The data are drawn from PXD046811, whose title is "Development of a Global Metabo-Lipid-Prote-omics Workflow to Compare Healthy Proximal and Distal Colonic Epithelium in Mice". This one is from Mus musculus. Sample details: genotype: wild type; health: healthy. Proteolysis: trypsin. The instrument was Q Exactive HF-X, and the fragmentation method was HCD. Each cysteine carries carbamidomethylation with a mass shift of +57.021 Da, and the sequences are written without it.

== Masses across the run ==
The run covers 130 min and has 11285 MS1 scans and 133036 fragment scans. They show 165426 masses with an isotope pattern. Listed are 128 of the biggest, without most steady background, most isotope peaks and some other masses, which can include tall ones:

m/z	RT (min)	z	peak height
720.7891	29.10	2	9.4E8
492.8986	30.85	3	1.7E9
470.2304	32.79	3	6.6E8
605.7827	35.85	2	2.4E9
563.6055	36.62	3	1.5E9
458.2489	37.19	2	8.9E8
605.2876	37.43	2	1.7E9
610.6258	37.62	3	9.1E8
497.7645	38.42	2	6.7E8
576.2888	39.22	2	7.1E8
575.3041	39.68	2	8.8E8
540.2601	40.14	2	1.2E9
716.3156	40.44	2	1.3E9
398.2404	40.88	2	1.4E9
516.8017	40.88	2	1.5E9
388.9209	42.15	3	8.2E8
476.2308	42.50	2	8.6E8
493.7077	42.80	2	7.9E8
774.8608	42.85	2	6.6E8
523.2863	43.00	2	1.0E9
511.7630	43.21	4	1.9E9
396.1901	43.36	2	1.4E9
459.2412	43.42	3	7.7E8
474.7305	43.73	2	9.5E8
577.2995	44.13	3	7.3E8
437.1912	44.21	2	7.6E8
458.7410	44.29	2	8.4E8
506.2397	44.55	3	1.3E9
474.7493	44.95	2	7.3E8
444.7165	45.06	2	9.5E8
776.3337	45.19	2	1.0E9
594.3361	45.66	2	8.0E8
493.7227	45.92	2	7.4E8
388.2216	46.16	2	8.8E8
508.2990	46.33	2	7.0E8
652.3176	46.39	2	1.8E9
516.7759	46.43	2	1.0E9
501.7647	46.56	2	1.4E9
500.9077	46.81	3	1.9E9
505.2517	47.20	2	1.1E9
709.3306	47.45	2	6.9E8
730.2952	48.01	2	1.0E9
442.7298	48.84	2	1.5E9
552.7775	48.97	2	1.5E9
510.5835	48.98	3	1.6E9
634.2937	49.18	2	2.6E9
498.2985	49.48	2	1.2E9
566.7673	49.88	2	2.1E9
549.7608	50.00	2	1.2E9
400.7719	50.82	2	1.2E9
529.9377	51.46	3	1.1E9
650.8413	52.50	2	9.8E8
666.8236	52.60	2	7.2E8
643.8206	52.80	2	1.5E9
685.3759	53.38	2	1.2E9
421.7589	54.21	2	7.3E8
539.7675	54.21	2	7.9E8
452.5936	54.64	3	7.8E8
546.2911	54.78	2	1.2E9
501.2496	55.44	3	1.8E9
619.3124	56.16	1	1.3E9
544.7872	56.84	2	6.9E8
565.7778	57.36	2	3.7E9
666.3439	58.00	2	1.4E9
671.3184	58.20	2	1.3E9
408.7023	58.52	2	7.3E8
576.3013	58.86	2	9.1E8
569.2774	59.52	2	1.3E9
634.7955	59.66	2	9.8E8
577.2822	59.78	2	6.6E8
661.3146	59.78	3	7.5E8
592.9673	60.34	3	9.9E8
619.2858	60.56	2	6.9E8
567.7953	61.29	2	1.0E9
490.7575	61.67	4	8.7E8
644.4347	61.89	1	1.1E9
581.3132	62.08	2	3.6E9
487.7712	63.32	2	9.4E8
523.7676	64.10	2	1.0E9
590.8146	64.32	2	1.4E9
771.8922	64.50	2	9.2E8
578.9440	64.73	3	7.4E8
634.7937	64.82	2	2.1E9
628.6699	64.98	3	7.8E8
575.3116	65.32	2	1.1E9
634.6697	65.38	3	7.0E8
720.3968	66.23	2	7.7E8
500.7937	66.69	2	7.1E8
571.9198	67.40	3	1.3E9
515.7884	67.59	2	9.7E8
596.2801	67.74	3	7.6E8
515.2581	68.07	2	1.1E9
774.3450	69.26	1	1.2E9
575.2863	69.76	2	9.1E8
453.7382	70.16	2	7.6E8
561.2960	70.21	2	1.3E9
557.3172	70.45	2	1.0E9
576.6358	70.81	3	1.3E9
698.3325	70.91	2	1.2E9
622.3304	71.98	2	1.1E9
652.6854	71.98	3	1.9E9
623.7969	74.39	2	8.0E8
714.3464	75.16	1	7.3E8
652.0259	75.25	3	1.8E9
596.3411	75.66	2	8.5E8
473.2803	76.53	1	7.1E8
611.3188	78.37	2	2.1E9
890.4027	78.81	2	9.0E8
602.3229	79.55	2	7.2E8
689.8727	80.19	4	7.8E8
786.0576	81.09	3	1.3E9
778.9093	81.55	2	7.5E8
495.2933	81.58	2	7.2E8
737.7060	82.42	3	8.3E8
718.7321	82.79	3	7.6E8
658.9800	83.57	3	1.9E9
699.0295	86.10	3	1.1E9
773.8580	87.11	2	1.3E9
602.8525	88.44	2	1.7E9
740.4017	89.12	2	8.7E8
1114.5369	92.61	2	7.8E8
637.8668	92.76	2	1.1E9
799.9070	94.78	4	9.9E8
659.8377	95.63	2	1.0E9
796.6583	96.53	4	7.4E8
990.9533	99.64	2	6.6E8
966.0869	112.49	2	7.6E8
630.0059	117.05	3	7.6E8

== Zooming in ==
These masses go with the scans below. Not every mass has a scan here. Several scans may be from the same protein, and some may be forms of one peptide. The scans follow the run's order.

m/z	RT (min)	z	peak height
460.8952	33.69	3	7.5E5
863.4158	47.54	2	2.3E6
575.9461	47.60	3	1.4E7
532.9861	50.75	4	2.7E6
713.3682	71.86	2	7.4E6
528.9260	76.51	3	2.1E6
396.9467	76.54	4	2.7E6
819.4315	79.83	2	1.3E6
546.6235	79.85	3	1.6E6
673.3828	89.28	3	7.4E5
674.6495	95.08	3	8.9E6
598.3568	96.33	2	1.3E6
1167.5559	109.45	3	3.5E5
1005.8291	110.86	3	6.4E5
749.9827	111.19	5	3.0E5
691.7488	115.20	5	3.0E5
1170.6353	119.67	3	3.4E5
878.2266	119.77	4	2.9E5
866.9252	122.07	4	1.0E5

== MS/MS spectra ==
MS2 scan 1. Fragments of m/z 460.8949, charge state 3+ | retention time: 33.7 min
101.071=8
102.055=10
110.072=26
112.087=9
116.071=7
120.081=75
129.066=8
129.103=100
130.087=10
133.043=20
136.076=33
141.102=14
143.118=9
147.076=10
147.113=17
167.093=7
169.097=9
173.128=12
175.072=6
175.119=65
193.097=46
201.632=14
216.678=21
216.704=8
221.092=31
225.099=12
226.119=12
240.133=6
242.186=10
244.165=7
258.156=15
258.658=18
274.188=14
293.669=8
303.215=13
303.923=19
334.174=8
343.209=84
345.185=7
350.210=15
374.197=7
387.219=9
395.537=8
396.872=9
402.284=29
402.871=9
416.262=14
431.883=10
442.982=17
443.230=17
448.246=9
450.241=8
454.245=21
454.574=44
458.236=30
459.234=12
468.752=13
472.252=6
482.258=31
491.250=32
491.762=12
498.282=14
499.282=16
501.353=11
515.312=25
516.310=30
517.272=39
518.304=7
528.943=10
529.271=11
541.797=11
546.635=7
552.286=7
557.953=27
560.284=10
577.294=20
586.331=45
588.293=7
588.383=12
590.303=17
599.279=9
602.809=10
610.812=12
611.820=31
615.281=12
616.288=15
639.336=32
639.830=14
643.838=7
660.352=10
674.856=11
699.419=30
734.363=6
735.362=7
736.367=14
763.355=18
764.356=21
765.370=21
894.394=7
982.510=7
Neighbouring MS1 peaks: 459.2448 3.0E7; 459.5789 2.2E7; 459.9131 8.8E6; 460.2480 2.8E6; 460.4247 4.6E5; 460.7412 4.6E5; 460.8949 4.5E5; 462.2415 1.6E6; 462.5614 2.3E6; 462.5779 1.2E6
Call: SSSHSFCSVVKR
Reliability: almost certain
Matched peaks:
y1: 175.119
y2: 303.215
y3: 402.284
y4: 501.353
y5: 588.383
y7 2+: 448.246
y8: 982.510
y8 2+: 491.762
y10 3+: 402.871
y11 3+: 431.883
b2: 175.072
a2: 147.076
imm(H): 110.072
imm(R-NH3): 112.087
imm(F): 120.081
imm(C(cam)): 133.043

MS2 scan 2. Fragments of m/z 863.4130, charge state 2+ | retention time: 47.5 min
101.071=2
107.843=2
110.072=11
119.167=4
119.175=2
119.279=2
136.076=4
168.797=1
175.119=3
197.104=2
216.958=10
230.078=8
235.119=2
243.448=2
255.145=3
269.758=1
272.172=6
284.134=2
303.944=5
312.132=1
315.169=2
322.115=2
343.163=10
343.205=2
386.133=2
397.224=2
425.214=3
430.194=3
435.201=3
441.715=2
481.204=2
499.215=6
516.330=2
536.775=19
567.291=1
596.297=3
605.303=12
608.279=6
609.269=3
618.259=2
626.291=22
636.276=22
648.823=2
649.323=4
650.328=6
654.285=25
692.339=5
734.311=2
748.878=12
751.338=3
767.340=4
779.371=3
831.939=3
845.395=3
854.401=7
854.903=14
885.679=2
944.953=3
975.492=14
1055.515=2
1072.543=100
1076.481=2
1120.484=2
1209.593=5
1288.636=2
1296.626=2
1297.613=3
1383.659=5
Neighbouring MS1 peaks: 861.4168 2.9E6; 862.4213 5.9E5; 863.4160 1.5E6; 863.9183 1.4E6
Call: NDISSHPPVEGSYAPR
Reliability: almost certain
Matched peaks:
y1: 175.119
y2: 272.172
y3: 343.205
y6: 650.328
y7: 779.371
y9: 975.492
y10: 1072.543
y10 2+: 536.775
y11: 1209.593
y11 2+: 605.303
y12: 1296.626
y12 2+: 648.823
y13: 1383.659
y13 2+: 692.339
y14 2+: 748.878
b2: 230.078
b3: 343.163
b4: 430.194
b6: 654.285
b7: 751.338
y2-NH3: 255.145
y10-NH3: 1055.515
y11-H2O 2+: 596.297
b5-H2O: 499.215
b6-H2O: 636.276
b7-NH3: 734.311
b15-H2O 2+: 767.340
a3: 315.169
a6: 626.291
p-H2O 2+: 854.401
p-NH3 2+: 854.903
HP internal: 235.119
SSH internal: 312.132
ISSH internal: 425.214
imm(H): 110.072
imm(Y): 136.076

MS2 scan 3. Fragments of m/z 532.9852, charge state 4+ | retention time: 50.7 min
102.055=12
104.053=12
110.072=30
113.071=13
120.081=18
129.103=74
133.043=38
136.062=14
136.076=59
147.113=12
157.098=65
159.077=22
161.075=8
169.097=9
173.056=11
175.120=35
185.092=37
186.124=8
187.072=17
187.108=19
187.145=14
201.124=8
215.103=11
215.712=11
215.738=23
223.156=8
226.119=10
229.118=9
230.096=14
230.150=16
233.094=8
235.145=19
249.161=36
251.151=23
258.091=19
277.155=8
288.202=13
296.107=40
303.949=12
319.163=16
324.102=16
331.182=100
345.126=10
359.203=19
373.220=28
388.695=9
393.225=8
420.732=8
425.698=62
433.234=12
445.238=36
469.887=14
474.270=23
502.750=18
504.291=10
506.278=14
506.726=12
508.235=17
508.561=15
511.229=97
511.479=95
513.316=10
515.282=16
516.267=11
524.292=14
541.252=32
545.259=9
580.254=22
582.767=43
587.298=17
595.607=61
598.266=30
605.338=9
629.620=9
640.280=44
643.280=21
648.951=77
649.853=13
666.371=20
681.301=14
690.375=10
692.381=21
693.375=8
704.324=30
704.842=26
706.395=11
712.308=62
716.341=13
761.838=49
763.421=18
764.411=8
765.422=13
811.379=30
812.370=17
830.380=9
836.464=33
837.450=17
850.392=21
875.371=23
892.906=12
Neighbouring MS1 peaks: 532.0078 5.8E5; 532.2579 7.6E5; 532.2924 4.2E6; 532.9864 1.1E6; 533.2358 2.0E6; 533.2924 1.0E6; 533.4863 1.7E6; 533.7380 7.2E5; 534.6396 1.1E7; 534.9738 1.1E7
Call: SPCYVDKDCDLDVACRR
Reliability: almost certain
Matched peaks:
y1: 175.120
y5 2+: 331.182
y6 2+: 388.695
y7 2+: 445.238
y8 2+: 502.750
y9 2+: 582.767
y10 2+: 640.280
y11 2+: 704.324
y11 3+: 469.887
y12 2+: 761.838
y12 3+: 508.235
y13 2+: 811.379
y13 3+: 541.252
y14 2+: 892.906
y14 3+: 595.607
y15 3+: 648.951
y16 3+: 681.301
y16 4+: 511.229
b2: 185.092
b3: 345.126
y4-NH3: 545.259
a2: 157.098
imm(C(cam)): 133.043
imm(Y): 136.076
y16 4+ isotope: 511.479

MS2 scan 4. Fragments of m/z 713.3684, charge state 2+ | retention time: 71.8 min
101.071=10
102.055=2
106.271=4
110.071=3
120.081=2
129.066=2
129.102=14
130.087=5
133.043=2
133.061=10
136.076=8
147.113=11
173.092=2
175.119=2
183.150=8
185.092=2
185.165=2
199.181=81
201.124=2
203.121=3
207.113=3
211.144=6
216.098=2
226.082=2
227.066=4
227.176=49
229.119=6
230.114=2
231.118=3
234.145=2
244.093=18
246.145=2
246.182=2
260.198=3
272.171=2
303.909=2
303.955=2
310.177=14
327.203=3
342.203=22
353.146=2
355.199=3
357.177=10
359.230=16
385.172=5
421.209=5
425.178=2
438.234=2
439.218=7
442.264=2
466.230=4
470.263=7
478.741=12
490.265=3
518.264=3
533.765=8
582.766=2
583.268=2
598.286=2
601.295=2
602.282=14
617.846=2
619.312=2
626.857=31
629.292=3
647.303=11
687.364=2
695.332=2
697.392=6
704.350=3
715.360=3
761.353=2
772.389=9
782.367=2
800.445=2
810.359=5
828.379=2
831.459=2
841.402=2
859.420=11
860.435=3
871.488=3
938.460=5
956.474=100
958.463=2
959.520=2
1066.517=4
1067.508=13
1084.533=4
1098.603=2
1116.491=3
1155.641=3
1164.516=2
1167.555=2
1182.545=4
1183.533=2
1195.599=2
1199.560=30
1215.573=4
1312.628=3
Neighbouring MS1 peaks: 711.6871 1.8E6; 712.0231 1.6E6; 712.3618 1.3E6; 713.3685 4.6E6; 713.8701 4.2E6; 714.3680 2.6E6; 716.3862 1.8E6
Call: LLDQPSGLYEYK
Reliability: almost certain
Matched peaks:
y1: 147.113
y2: 310.177
y3: 439.218
y4: 602.282
y5: 715.360
y6: 772.389
y7: 859.420
y8: 956.474
y8 2+: 478.741
y9: 1084.533
y10: 1199.560
b2: 227.176
b3: 342.203
b4: 470.263
y1-H2O: 129.102
y1-NH3: 130.087
y3-H2O: 421.209
y8-H2O: 938.460
y9-H2O: 1066.517
y9-NH3: 1067.508
y9-H2O 2+: 533.765
a2: 199.181
a4: 442.264
PS internal: 185.092
LD-CO internal: 201.124
DQ-CO internal: 216.098
LD internal: 229.119
DQ internal: 244.093
PSGL internal: 355.199
LDQ internal: 357.177
PSGLY internal: 518.264
PSGLYE internal: 647.303
imm(Q): 101.071
imm(E): 102.055
imm(Y): 136.076

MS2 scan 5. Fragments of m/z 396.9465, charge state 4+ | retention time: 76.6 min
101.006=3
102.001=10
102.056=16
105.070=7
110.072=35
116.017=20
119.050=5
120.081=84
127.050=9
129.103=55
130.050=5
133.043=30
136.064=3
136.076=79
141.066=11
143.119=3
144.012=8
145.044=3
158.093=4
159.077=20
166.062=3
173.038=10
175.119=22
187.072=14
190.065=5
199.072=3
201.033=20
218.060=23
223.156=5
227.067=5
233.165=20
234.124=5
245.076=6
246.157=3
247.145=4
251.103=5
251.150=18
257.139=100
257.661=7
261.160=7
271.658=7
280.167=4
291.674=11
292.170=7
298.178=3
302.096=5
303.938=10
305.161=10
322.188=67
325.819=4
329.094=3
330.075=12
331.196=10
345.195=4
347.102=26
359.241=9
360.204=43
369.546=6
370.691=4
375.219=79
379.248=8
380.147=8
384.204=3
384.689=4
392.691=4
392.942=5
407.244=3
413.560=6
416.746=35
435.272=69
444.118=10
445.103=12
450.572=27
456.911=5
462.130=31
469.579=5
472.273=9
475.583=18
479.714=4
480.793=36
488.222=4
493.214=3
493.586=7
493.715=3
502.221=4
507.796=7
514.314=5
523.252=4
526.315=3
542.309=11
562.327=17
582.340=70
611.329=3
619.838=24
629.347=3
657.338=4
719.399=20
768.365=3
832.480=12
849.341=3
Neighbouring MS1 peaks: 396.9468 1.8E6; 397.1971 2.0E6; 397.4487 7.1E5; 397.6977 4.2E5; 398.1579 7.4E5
Call: CGEDYKLHFIFR
Reliability: almost certain
Matched peaks:
y1: 175.119
y2: 322.188
y3: 435.272
y4: 582.340
y4 2+: 291.674
y5: 719.399
y5 2+: 360.204
y6: 832.480
y6 2+: 416.746
y7 2+: 480.793
y8 2+: 562.327
y8 3+: 375.219
y9 2+: 619.838
y9 3+: 413.560
y11 3+: 475.583
b2: 218.060
b3: 347.102
b4: 462.130
b8 2+: 502.221
y1-NH3: 158.093
y2-NH3: 305.161
y9-NH3 2+: 611.329
b3-H2O: 329.094
b4-H2O: 444.118
b7-NH3: 849.341
b8-H2O 2+: 493.214
a1: 133.043
a2: 190.065
p-NH3 4+: 392.691
GE-CO internal: 159.077
GE internal: 187.072
LH-CO internal: 223.156
ED-H2O internal: 227.067
FI-CO internal: 233.165
ED internal: 245.076
LH internal: 251.150
FI internal: 261.160
GED internal: 302.096
KLH internal: 379.248
KLHF internal: 526.315
YKLH internal: 542.309
imm(E): 102.056
imm(H): 110.072
imm(F): 120.081
imm(Y): 136.076
p-NH3 4+ isotope: 392.942
b8-H2O 2+ isotope: 493.715

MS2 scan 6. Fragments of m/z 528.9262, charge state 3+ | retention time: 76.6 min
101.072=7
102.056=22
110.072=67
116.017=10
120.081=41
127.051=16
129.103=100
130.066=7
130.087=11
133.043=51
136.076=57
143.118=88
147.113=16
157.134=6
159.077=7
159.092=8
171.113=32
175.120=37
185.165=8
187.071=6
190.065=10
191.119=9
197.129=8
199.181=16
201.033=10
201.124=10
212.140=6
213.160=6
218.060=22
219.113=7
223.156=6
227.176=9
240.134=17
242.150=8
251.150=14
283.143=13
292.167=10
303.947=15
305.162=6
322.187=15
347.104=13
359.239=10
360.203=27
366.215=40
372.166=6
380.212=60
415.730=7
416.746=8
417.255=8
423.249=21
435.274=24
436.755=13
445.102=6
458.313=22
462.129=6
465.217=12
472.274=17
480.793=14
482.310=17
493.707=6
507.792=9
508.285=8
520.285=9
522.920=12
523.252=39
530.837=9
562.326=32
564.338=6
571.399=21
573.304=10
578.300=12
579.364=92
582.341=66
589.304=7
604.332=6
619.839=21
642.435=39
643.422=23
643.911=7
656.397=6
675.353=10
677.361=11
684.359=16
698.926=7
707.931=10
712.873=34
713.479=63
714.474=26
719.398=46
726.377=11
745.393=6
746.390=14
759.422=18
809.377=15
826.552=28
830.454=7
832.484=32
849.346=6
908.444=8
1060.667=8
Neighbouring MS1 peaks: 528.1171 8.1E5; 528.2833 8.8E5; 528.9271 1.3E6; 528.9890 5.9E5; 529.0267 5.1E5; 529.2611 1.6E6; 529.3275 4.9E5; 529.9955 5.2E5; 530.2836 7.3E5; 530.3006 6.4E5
The same neutral mass as scan 5, in a different charge state and at about the same time. Shared peaks include that scan's y4, y5, y5 2+, y6, y6 2+, y7 2+, y8 2+ and y9 2+.
Call: CGEDYKLHFIFR
Reliability: almost certain
Matched peaks:
y1: 175.120
y2: 322.187
y3: 435.274
y4: 582.341
y5: 719.398
y5 2+: 360.203
y6: 832.484
y6 2+: 416.746
y7 2+: 480.793
y8 2+: 562.326
y9 2+: 619.839
y10 2+: 684.359
y11 2+: 712.873
b2: 218.060
b3: 347.104
b4: 462.129
y2-NH3: 305.162
y7-NH3 2+: 472.274
y10-H2O 2+: 675.353
b7-NH3: 849.346
b8-NH3 2+: 493.707
a1: 133.043
a2: 190.065
p-H2O 3+: 522.920
p-NH3 3+: 523.252
imm(E): 102.056
imm(H): 110.072
imm(F): 120.081
imm(Y): 136.076
Probable co-eluting peptide: GLEKPPHLAALVLAR, charge 3, m/z 528.99; its peaks: b2 171.113, y3 359.239, y6 642.435, y8 826.552, y10 1060.667

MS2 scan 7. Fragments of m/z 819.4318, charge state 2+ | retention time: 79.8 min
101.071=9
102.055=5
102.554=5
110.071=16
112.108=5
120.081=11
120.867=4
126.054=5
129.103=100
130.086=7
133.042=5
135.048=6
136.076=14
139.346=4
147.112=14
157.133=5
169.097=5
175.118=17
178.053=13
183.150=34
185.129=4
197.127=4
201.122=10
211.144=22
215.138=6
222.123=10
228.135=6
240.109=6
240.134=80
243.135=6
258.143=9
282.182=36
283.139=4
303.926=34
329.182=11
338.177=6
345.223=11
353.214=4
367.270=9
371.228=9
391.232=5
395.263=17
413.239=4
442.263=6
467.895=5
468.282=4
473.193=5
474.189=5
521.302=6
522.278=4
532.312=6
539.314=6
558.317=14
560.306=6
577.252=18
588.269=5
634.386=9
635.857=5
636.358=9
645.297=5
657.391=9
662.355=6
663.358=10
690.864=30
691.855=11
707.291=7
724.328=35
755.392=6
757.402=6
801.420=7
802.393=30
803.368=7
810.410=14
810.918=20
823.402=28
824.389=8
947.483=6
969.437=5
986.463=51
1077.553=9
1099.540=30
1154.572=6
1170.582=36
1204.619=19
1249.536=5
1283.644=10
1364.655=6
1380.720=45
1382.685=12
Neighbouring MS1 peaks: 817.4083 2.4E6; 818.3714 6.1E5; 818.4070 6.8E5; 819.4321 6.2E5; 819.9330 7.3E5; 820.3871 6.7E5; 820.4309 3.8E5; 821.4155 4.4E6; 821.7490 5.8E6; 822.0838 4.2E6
Call: EKPLALYVFSNNDK
Reliability: almost certain
Matched peaks:
y1: 147.112
y5: 577.252
y6: 724.328
y7: 823.402
y8: 986.463
y9: 1099.540
y10: 1170.582
y11: 1283.644
y12: 1380.720
y12 2+: 690.864
b2: 258.143
b4: 468.282
b5: 539.314
y1-H2O: 129.103
y1-NH3: 130.086
y4-NH3: 473.193
y6-NH3: 707.291
y8-NH3: 969.437
b2-H2O: 240.134
b3-NH3: 338.177
b5-H2O: 521.302
b6-H2O: 634.386
a1: 102.055
p-H2O 2+: 810.410
p-NH3 2+: 810.918
LA-CO internal: 157.133
PL-CO internal: 183.150
LA internal: 185.129
PL internal: 211.144
PLA internal: 282.182
PLAL internal: 395.263
imm(F): 120.081
imm(Y): 136.076

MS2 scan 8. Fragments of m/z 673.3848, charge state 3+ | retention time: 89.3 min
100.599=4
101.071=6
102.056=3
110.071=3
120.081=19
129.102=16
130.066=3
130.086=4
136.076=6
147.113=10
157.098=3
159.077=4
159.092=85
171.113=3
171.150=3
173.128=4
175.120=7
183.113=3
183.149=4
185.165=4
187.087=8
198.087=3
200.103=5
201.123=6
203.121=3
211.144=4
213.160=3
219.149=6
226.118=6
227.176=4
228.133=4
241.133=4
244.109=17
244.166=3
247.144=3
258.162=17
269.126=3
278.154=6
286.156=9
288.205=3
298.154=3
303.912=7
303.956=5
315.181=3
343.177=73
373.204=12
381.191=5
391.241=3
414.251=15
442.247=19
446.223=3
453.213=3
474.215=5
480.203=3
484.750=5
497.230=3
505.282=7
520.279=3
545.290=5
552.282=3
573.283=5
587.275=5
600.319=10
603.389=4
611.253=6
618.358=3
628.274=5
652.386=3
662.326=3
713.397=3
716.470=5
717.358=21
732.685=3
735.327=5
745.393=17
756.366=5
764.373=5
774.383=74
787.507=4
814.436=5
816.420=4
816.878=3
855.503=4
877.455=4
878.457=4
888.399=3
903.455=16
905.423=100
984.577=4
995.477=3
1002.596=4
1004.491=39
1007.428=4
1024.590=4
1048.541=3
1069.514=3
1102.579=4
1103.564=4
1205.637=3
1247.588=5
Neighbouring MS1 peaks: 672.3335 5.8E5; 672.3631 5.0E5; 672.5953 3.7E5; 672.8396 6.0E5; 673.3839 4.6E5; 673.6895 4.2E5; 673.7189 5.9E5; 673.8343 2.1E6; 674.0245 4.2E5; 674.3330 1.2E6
Call: KIYVVLAQSISAPQFPEK
Reliability: highly likely
Matched peaks:
y1: 147.113
y3: 373.204
y4: 520.279
y6: 745.393
y7: 816.420
y8: 903.455
y10: 1103.564
y10 2+: 552.282
b5: 603.389
b6: 716.470
b7: 787.507
b9: 1002.596
y1-H2O: 129.102
y1-NH3: 130.086
y2-NH3 2+: 130.066
b9-H2O: 984.577
imm(Q): 101.071
imm(E): 102.056
imm(F): 120.081
imm(Y): 136.076

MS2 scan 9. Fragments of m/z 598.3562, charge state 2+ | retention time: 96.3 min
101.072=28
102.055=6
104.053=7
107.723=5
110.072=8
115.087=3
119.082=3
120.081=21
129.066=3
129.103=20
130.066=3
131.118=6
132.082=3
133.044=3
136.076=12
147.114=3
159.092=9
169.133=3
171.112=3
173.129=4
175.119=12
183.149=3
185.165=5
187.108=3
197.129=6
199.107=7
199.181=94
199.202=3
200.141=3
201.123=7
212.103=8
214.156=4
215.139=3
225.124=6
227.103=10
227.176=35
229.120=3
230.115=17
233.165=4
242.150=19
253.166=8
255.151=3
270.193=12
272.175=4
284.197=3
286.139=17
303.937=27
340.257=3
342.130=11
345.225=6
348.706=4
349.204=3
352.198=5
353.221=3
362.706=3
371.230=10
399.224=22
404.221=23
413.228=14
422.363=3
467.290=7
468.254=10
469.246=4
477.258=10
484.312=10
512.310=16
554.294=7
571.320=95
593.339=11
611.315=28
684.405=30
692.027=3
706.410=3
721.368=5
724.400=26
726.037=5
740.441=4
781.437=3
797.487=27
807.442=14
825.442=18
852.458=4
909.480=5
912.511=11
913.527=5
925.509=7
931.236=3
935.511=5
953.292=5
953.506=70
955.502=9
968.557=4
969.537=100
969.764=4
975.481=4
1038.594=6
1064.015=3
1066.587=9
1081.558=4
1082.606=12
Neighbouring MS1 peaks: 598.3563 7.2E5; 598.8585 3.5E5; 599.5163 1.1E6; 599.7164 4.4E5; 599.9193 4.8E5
Call: LLGDLLPEAVR
Reliability: almost certain
Matched peaks:
y1: 175.119
y3: 345.225
y5: 571.320
y6: 684.405
y7: 797.487
y8: 912.511
y9: 969.537
b2: 227.176
b3: 284.197
b4: 399.224
b5: 512.310
y5-NH3: 554.294
a2: 199.181
a4: 371.230
a5: 484.312
LGD internal: 286.139
imm(E): 102.055

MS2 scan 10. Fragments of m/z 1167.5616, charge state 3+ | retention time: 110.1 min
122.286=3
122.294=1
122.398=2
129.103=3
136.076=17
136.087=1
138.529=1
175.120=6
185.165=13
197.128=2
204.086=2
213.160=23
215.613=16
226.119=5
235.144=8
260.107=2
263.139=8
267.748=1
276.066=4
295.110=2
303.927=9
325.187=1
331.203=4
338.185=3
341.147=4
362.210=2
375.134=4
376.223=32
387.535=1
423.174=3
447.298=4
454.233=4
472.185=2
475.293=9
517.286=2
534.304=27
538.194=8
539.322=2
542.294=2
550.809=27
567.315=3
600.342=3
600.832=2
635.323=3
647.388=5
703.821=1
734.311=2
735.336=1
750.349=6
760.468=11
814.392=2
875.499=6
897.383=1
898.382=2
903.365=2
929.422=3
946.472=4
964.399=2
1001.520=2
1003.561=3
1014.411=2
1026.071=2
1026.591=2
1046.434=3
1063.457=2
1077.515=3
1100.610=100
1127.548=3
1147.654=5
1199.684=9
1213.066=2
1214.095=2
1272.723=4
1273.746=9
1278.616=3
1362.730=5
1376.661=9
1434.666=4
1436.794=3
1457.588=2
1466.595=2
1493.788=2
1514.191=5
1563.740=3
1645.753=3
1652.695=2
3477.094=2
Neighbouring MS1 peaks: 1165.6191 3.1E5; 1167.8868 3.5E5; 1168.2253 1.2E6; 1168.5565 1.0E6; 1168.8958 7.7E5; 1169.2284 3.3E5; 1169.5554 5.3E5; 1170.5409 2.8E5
Call: LVYVCDPVMGDKWNGEGSMYVPQDLLPVYR
Reliability: almost certain
Matched peaks:
y1: 175.120
y2: 338.185
y4: 534.304
y5: 647.388
y6: 760.468
y7: 875.499
y8: 1003.561
y9: 1100.610
y9 2+: 550.809
y10: 1199.684
y10 2+: 600.342
y11: 1362.730
y12: 1493.788
b2: 213.160
b3: 376.223
b4: 475.293
b5: 635.323
b6: 750.349
b8: 946.472
b9: 1077.515
b13: 1563.740
y9-NH3 2+: 542.294
a2: 185.165
a4: 447.298
PV internal: 197.128
PQ internal: 226.119
VY-CO internal: 235.144
VC internal: 260.107
VY internal: 263.139
CD internal: 276.066
MY internal: 295.110
VPQ internal: 325.187
PQD internal: 341.147
VYV internal: 362.210
VCD internal: 375.134
PQDL internal: 454.233
VCDP internal: 472.185
YVCD internal: 538.194
PQDLL internal: 567.315
imm(Y): 136.076

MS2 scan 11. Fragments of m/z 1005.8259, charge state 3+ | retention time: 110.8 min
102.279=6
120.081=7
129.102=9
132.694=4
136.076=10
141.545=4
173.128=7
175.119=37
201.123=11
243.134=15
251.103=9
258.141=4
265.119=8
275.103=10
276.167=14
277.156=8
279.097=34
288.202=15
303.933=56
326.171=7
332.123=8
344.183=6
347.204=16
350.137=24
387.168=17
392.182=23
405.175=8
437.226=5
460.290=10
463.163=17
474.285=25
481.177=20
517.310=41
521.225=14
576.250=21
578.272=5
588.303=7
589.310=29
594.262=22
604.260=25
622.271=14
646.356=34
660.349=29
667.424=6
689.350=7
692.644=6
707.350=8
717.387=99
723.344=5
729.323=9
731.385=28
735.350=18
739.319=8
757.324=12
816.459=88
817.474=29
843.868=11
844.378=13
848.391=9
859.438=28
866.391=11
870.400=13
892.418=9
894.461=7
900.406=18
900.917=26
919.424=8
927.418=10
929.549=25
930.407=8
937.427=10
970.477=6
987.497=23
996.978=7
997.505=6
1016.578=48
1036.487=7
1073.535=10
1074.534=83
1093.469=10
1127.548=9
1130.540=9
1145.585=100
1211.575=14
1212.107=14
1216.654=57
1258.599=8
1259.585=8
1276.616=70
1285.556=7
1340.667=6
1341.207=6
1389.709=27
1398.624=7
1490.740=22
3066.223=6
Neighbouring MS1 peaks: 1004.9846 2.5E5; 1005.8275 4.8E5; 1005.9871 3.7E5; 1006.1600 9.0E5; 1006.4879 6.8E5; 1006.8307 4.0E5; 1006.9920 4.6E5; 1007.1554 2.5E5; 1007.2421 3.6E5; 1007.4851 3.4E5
Call: EYGMIYLGKDTN[Deamidated]GENIAESLVAEGLATR
Reliability: more likely than not
Alternative assignments: EYGMIYLGKDTNGEN[Deamidated]IAESLVAEGLATR [less likely]
The fragments leave the site open.
Matched peaks under the best match:
y1: 175.119
y2: 276.167
y3: 347.204
y4: 460.290
y5: 517.310
y6: 646.356
y7: 717.387
y8: 816.459
y9: 929.549
y10: 1016.578
y12: 1216.654
y21 2+: 1073.535
b3: 350.137
b4: 481.177
b5: 594.262
b6: 757.324
b7: 870.400
b8: 927.418
b15 2+: 843.868
b16 2+: 900.406
b2-H2O: 275.103
b3-H2O: 332.123
b4-H2O: 463.163
b5-H2O: 576.250
b6-H2O: 739.319
a2: 265.119
imm(Y): 136.076

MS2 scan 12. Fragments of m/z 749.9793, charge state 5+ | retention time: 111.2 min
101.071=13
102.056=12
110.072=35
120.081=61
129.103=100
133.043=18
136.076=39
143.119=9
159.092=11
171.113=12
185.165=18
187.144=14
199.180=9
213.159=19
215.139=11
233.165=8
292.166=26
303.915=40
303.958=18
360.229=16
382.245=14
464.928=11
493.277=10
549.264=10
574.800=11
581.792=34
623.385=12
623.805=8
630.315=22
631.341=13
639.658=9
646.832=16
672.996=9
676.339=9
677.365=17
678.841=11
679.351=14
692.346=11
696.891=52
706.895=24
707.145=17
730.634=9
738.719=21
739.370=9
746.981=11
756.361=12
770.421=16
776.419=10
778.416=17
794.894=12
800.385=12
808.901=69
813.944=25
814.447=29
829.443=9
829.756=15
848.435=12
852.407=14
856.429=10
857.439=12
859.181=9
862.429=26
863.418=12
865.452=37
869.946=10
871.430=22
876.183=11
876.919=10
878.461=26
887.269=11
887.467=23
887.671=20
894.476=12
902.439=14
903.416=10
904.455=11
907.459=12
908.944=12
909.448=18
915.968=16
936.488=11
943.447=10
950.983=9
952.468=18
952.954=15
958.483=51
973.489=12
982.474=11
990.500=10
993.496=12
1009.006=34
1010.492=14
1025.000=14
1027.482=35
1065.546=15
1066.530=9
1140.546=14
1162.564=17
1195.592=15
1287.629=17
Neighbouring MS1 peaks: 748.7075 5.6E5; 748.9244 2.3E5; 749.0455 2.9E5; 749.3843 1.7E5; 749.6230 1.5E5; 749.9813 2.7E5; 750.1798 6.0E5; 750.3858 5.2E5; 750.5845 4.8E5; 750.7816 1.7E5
Call: YKAADEEKINPPPYLTCESFPHAVDHILQHLL
Reliability: highly likely
Matched peaks:
y3: 382.245
y5: 623.385
y12 2+: 696.891
y12 3+: 464.928
y13 2+: 770.421
y14 2+: 813.944
y15 2+: 878.461
y16 2+: 958.483
y17 2+: 1009.006
y17 3+: 672.996
y18 2+: 1065.546
y20 2+: 1195.592
y21 3+: 829.756
y27 3+: 1066.530
b2: 292.166
b5: 549.264
b10: 1162.564
b10 2+: 581.792
b11 2+: 630.315
b12 2+: 678.841
b14 2+: 808.901
b15 2+: 865.452
b16 2+: 915.968
b22 3+: 863.418
y4-NH3: 493.277
y6-NH3 2+: 360.229
y15-NH3 2+: 869.946
b14-NH3 2+: 800.385
b15-H2O 2+: 856.429
b16-NH3 2+: 907.459
AV-CO internal: 143.119
AV internal: 171.113
LT-CO internal: 187.144
LT internal: 215.139
imm(Q): 101.071
imm(E): 102.056
imm(H): 110.072
imm(F): 120.081
imm(C(cam)): 133.043
imm(Y): 136.076
y14 2+ isotope: 814.447

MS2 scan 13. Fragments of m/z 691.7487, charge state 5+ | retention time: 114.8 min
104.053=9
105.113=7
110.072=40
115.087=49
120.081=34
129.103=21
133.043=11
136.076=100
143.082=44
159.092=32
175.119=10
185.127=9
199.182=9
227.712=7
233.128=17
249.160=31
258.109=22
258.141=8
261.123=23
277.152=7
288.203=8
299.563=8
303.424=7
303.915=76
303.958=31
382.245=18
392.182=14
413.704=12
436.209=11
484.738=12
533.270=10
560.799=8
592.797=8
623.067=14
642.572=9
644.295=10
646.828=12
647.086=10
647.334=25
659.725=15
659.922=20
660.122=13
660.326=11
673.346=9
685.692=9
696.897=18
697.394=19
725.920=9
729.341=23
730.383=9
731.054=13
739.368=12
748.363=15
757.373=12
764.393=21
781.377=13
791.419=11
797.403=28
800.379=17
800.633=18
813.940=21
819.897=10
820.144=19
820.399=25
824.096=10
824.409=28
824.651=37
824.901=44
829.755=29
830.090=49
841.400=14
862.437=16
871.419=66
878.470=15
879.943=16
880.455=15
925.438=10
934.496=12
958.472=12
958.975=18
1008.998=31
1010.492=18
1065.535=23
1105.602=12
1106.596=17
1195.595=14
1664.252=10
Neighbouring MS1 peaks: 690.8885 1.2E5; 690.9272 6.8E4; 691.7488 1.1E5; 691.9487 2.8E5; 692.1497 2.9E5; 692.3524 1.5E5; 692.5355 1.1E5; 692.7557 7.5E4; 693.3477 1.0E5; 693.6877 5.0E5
Against scan 12, the neutral mass is about 291.15 Da lighter. The peaks in common include scan 12's y3, y12 2+, y14 2+, y15 2+, y16 2+, y17 2+, y20 2+ and y21 3+. Moved by the same mass, divided by the ion's charge: that scan's b5 to 258.109 (b3 here), b10 to 871.419 (b8 here), b10 2+ to 436.209 (b8 2+ here), b11 2+ to 484.738 (b9 2+ here), b12 2+ to 533.270 (b10 2+ here).
Call: AADEEKINPPPYLTCESFPHAVDHILQHLL
Reliability: highly likely
Matched peaks:
y3: 382.245
y12 2+: 696.897
y14 2+: 813.940
y15 2+: 878.470
y16 2+: 958.472
y17 2+: 1008.998
y20 2+: 1195.595
y20 3+: 797.403
y21 3+: 829.755
b2: 143.082
b3: 258.109
b6: 644.295
b7: 757.373
b8: 871.419
b8 2+: 436.209
b9 2+: 484.738
b10: 1065.535
b10 2+: 533.270
b7-H2O: 739.368
b15-H2O 2+: 841.400
a2: 115.087
imm(H): 110.072
imm(F): 120.081
imm(C(cam)): 133.043
imm(Y): 136.076
y12 2+ isotope: 697.394
y21 3+ isotope: 830.090
y16 2+ isotope: 958.975

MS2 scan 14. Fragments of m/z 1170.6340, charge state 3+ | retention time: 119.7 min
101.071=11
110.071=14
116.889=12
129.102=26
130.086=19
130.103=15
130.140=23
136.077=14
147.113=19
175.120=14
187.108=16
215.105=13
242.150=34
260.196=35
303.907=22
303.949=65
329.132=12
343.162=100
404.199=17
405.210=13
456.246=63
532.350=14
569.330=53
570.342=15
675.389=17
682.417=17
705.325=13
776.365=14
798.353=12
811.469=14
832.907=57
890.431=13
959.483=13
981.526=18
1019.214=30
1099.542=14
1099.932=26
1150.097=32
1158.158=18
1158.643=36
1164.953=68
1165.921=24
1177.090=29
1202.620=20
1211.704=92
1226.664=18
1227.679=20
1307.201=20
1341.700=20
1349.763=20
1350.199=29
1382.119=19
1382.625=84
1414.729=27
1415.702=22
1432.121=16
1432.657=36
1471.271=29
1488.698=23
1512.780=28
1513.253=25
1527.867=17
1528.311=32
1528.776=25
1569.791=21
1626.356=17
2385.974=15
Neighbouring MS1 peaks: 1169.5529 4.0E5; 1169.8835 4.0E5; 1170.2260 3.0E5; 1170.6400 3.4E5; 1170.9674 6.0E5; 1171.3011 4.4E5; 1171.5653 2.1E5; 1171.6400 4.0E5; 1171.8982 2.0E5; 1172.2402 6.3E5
Call: DVQIILESCHNQNLLGTILHPNGNITELLLK
Reliability: highly likely
Matched peaks:
y1: 147.113
y2: 260.196
y11: 1211.704
y21 2+: 1158.158
y22 2+: 1226.664
y24 2+: 1350.199
y25 2+: 1414.729
y26 2+: 1471.271
b2: 215.105
b3: 343.162
b4: 456.246
b5: 569.330
b6: 682.417
b7: 811.469
b13 2+: 776.365
b14 2+: 832.907
b20 2+: 1150.097
b27 2+: 1512.780
y1-H2O: 129.102
y1-NH3: 130.086
y24-NH3 2+: 1341.700
b17-H2O 2+: 959.483
a2: 187.108
p-NH3 3+: 1164.953
QI internal: 242.150
imm(Q): 101.071
imm(H): 110.071

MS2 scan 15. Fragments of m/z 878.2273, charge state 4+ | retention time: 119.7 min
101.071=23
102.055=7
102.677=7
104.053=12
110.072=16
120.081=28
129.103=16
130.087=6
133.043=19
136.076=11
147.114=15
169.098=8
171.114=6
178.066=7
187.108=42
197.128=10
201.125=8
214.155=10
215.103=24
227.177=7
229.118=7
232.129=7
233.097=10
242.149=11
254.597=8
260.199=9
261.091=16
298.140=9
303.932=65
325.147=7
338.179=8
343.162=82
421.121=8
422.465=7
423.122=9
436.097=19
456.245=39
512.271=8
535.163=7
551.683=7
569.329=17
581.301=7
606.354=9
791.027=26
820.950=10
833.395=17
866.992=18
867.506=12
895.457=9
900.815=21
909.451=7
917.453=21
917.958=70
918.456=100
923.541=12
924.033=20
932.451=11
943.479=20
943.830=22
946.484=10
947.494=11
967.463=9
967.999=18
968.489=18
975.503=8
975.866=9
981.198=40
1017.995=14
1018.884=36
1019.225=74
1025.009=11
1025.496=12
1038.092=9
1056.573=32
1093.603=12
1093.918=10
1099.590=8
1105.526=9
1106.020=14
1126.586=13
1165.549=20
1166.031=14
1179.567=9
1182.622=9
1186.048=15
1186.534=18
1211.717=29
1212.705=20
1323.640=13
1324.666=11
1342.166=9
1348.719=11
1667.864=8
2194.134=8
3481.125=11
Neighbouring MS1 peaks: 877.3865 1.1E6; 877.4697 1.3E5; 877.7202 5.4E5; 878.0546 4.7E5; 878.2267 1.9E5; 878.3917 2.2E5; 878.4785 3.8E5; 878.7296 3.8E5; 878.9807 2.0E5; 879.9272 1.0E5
Same neutral mass as scan 14, at another charge and at about the same time. The peaks in common include scan 14's b2, b3, b4, b5, y1, y2 and y11.
Call: DVQIILESCHNQNLLGTILHPNGNITELLLK
Reliability: highly likely
Matched peaks:
y1: 147.114
y2: 260.199
y11: 1211.717
y11 2+: 606.354
y16 2+: 866.992
y17 2+: 923.541
y25 3+: 943.479
y26 3+: 981.198
y27 3+: 1018.884
y28 3+: 1056.573
b2: 215.103
b3: 343.162
b4: 456.245
b5: 569.329
b16 2+: 917.958
b17 2+: 968.489
b18 2+: 1025.009
y1-H2O: 129.103
y1-NH3: 130.087
b3-H2O: 325.147
b16-NH3 2+: 909.451
a2: 187.108
imm(Q): 101.071
imm(E): 102.055
imm(H): 110.072
imm(C(cam)): 133.043
b16 2+ isotope: 918.456
y27 3+ isotope: 1019.225

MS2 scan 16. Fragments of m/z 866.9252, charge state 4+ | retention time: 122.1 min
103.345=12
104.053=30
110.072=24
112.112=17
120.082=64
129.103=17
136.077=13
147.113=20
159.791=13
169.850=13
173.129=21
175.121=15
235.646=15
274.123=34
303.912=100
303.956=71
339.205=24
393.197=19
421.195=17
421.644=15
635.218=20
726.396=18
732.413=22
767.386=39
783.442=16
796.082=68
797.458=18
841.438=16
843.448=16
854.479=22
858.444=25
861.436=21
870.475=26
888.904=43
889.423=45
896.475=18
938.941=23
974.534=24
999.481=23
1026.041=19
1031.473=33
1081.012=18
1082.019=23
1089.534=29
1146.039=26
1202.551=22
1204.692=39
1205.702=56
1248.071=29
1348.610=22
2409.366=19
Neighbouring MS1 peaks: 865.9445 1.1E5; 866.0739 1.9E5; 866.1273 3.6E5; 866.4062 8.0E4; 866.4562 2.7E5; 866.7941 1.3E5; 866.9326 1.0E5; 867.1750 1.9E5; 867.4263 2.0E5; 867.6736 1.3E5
Call: AAMFPLQVLGFEVDAVNSVQFSN[Deamidated]HTGYAHWK
Reliability: more likely than not
Matched peaks:
y1: 147.113
y8: 999.481
y11: 1348.610
y15 2+: 888.904
y18 2+: 1031.473
y19 2+: 1081.012
b3: 274.123
b4: 421.195
y1-H2O: 129.103
b8-NH3: 841.438
a4: 393.197
PLQ internal: 339.205
imm(M): 104.053
imm(H): 110.072
imm(F): 120.082
imm(Y): 136.077

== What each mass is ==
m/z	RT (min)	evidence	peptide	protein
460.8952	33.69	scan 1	SSSHSFCSVVKR	Sfr1
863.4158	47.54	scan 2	NDISSHPPVEGSYAPR	Snd1
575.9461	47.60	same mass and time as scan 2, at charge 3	NDISSHPPVEGSYAPR	Snd1
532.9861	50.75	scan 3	SPCYVDKDCDLDVACRR	Aldh3a1
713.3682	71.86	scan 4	LLDQPSGLYEYK	Pctp
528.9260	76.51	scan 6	CGEDYKLHFIFR	Canx
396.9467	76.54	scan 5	CGEDYKLHFIFR	Canx
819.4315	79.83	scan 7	EKPLALYVFSNNDK	Aldh3a1
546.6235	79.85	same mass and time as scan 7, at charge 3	EKPLALYVFSNNDK	Aldh3a1
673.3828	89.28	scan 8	KIYVVLAQSISAPQFPEK	Pctp
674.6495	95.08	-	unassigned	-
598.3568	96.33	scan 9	LLGDLLPEAVR	Irf2bpl
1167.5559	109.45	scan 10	LVYVCDPVMGDKWNGEGSMYVPQDLLPVYR	Pdxk
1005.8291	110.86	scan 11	EYGMIYLGKDTN[Deamidated]GENIAESLVAEGLATR (site uncertain)	Snd1
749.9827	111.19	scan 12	YKAADEEKINPPPYLTCESFPHAVDHILQHLL	Hdhd2
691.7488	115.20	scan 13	AADEEKINPPPYLTCESFPHAVDHILQHLL	Hdhd2
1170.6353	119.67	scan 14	DVQIILESCHNQNLLGTILHPNGNITELLLK	Snd1
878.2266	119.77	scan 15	DVQIILESCHNQNLLGTILHPNGNITELLLK	Snd1
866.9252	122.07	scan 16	AAMFPLQVLGFEVDAVNSVQFSN[Deamidated]HTGYAHWK (uncertain)	Pdxk, if the peptide is right

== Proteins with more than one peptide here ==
- Scans 2, 11, 14 and 15: 3 peptides of Staphylococcal nuclease domain-containing protein 1 (Snd1, Q78PY7). These scans cover residues 108-135, 260-290 and 716-731 of its 910 residues.
- Scans 3 and 7: 2 peptides of Aldehyde dehydrogenase, dimeric NADP-preferring (Aldh3a1, P47739). These scans cover residues 215-231 and 359-372 of its 453 residues.
- Scans 4 and 8: 2 peptides of Phosphatidylcholine transfer protein (Pctp, P53808). These scans cover residues 44-55 and 129-146 of its 214 residues.
- Scans 12 and 13: 2 peptides of Haloacid dehalogenase-like hydrolase domain-containing protein 2 (Hdhd2, Q3UGR5). These scans cover residues 228-259 of its 259 residues.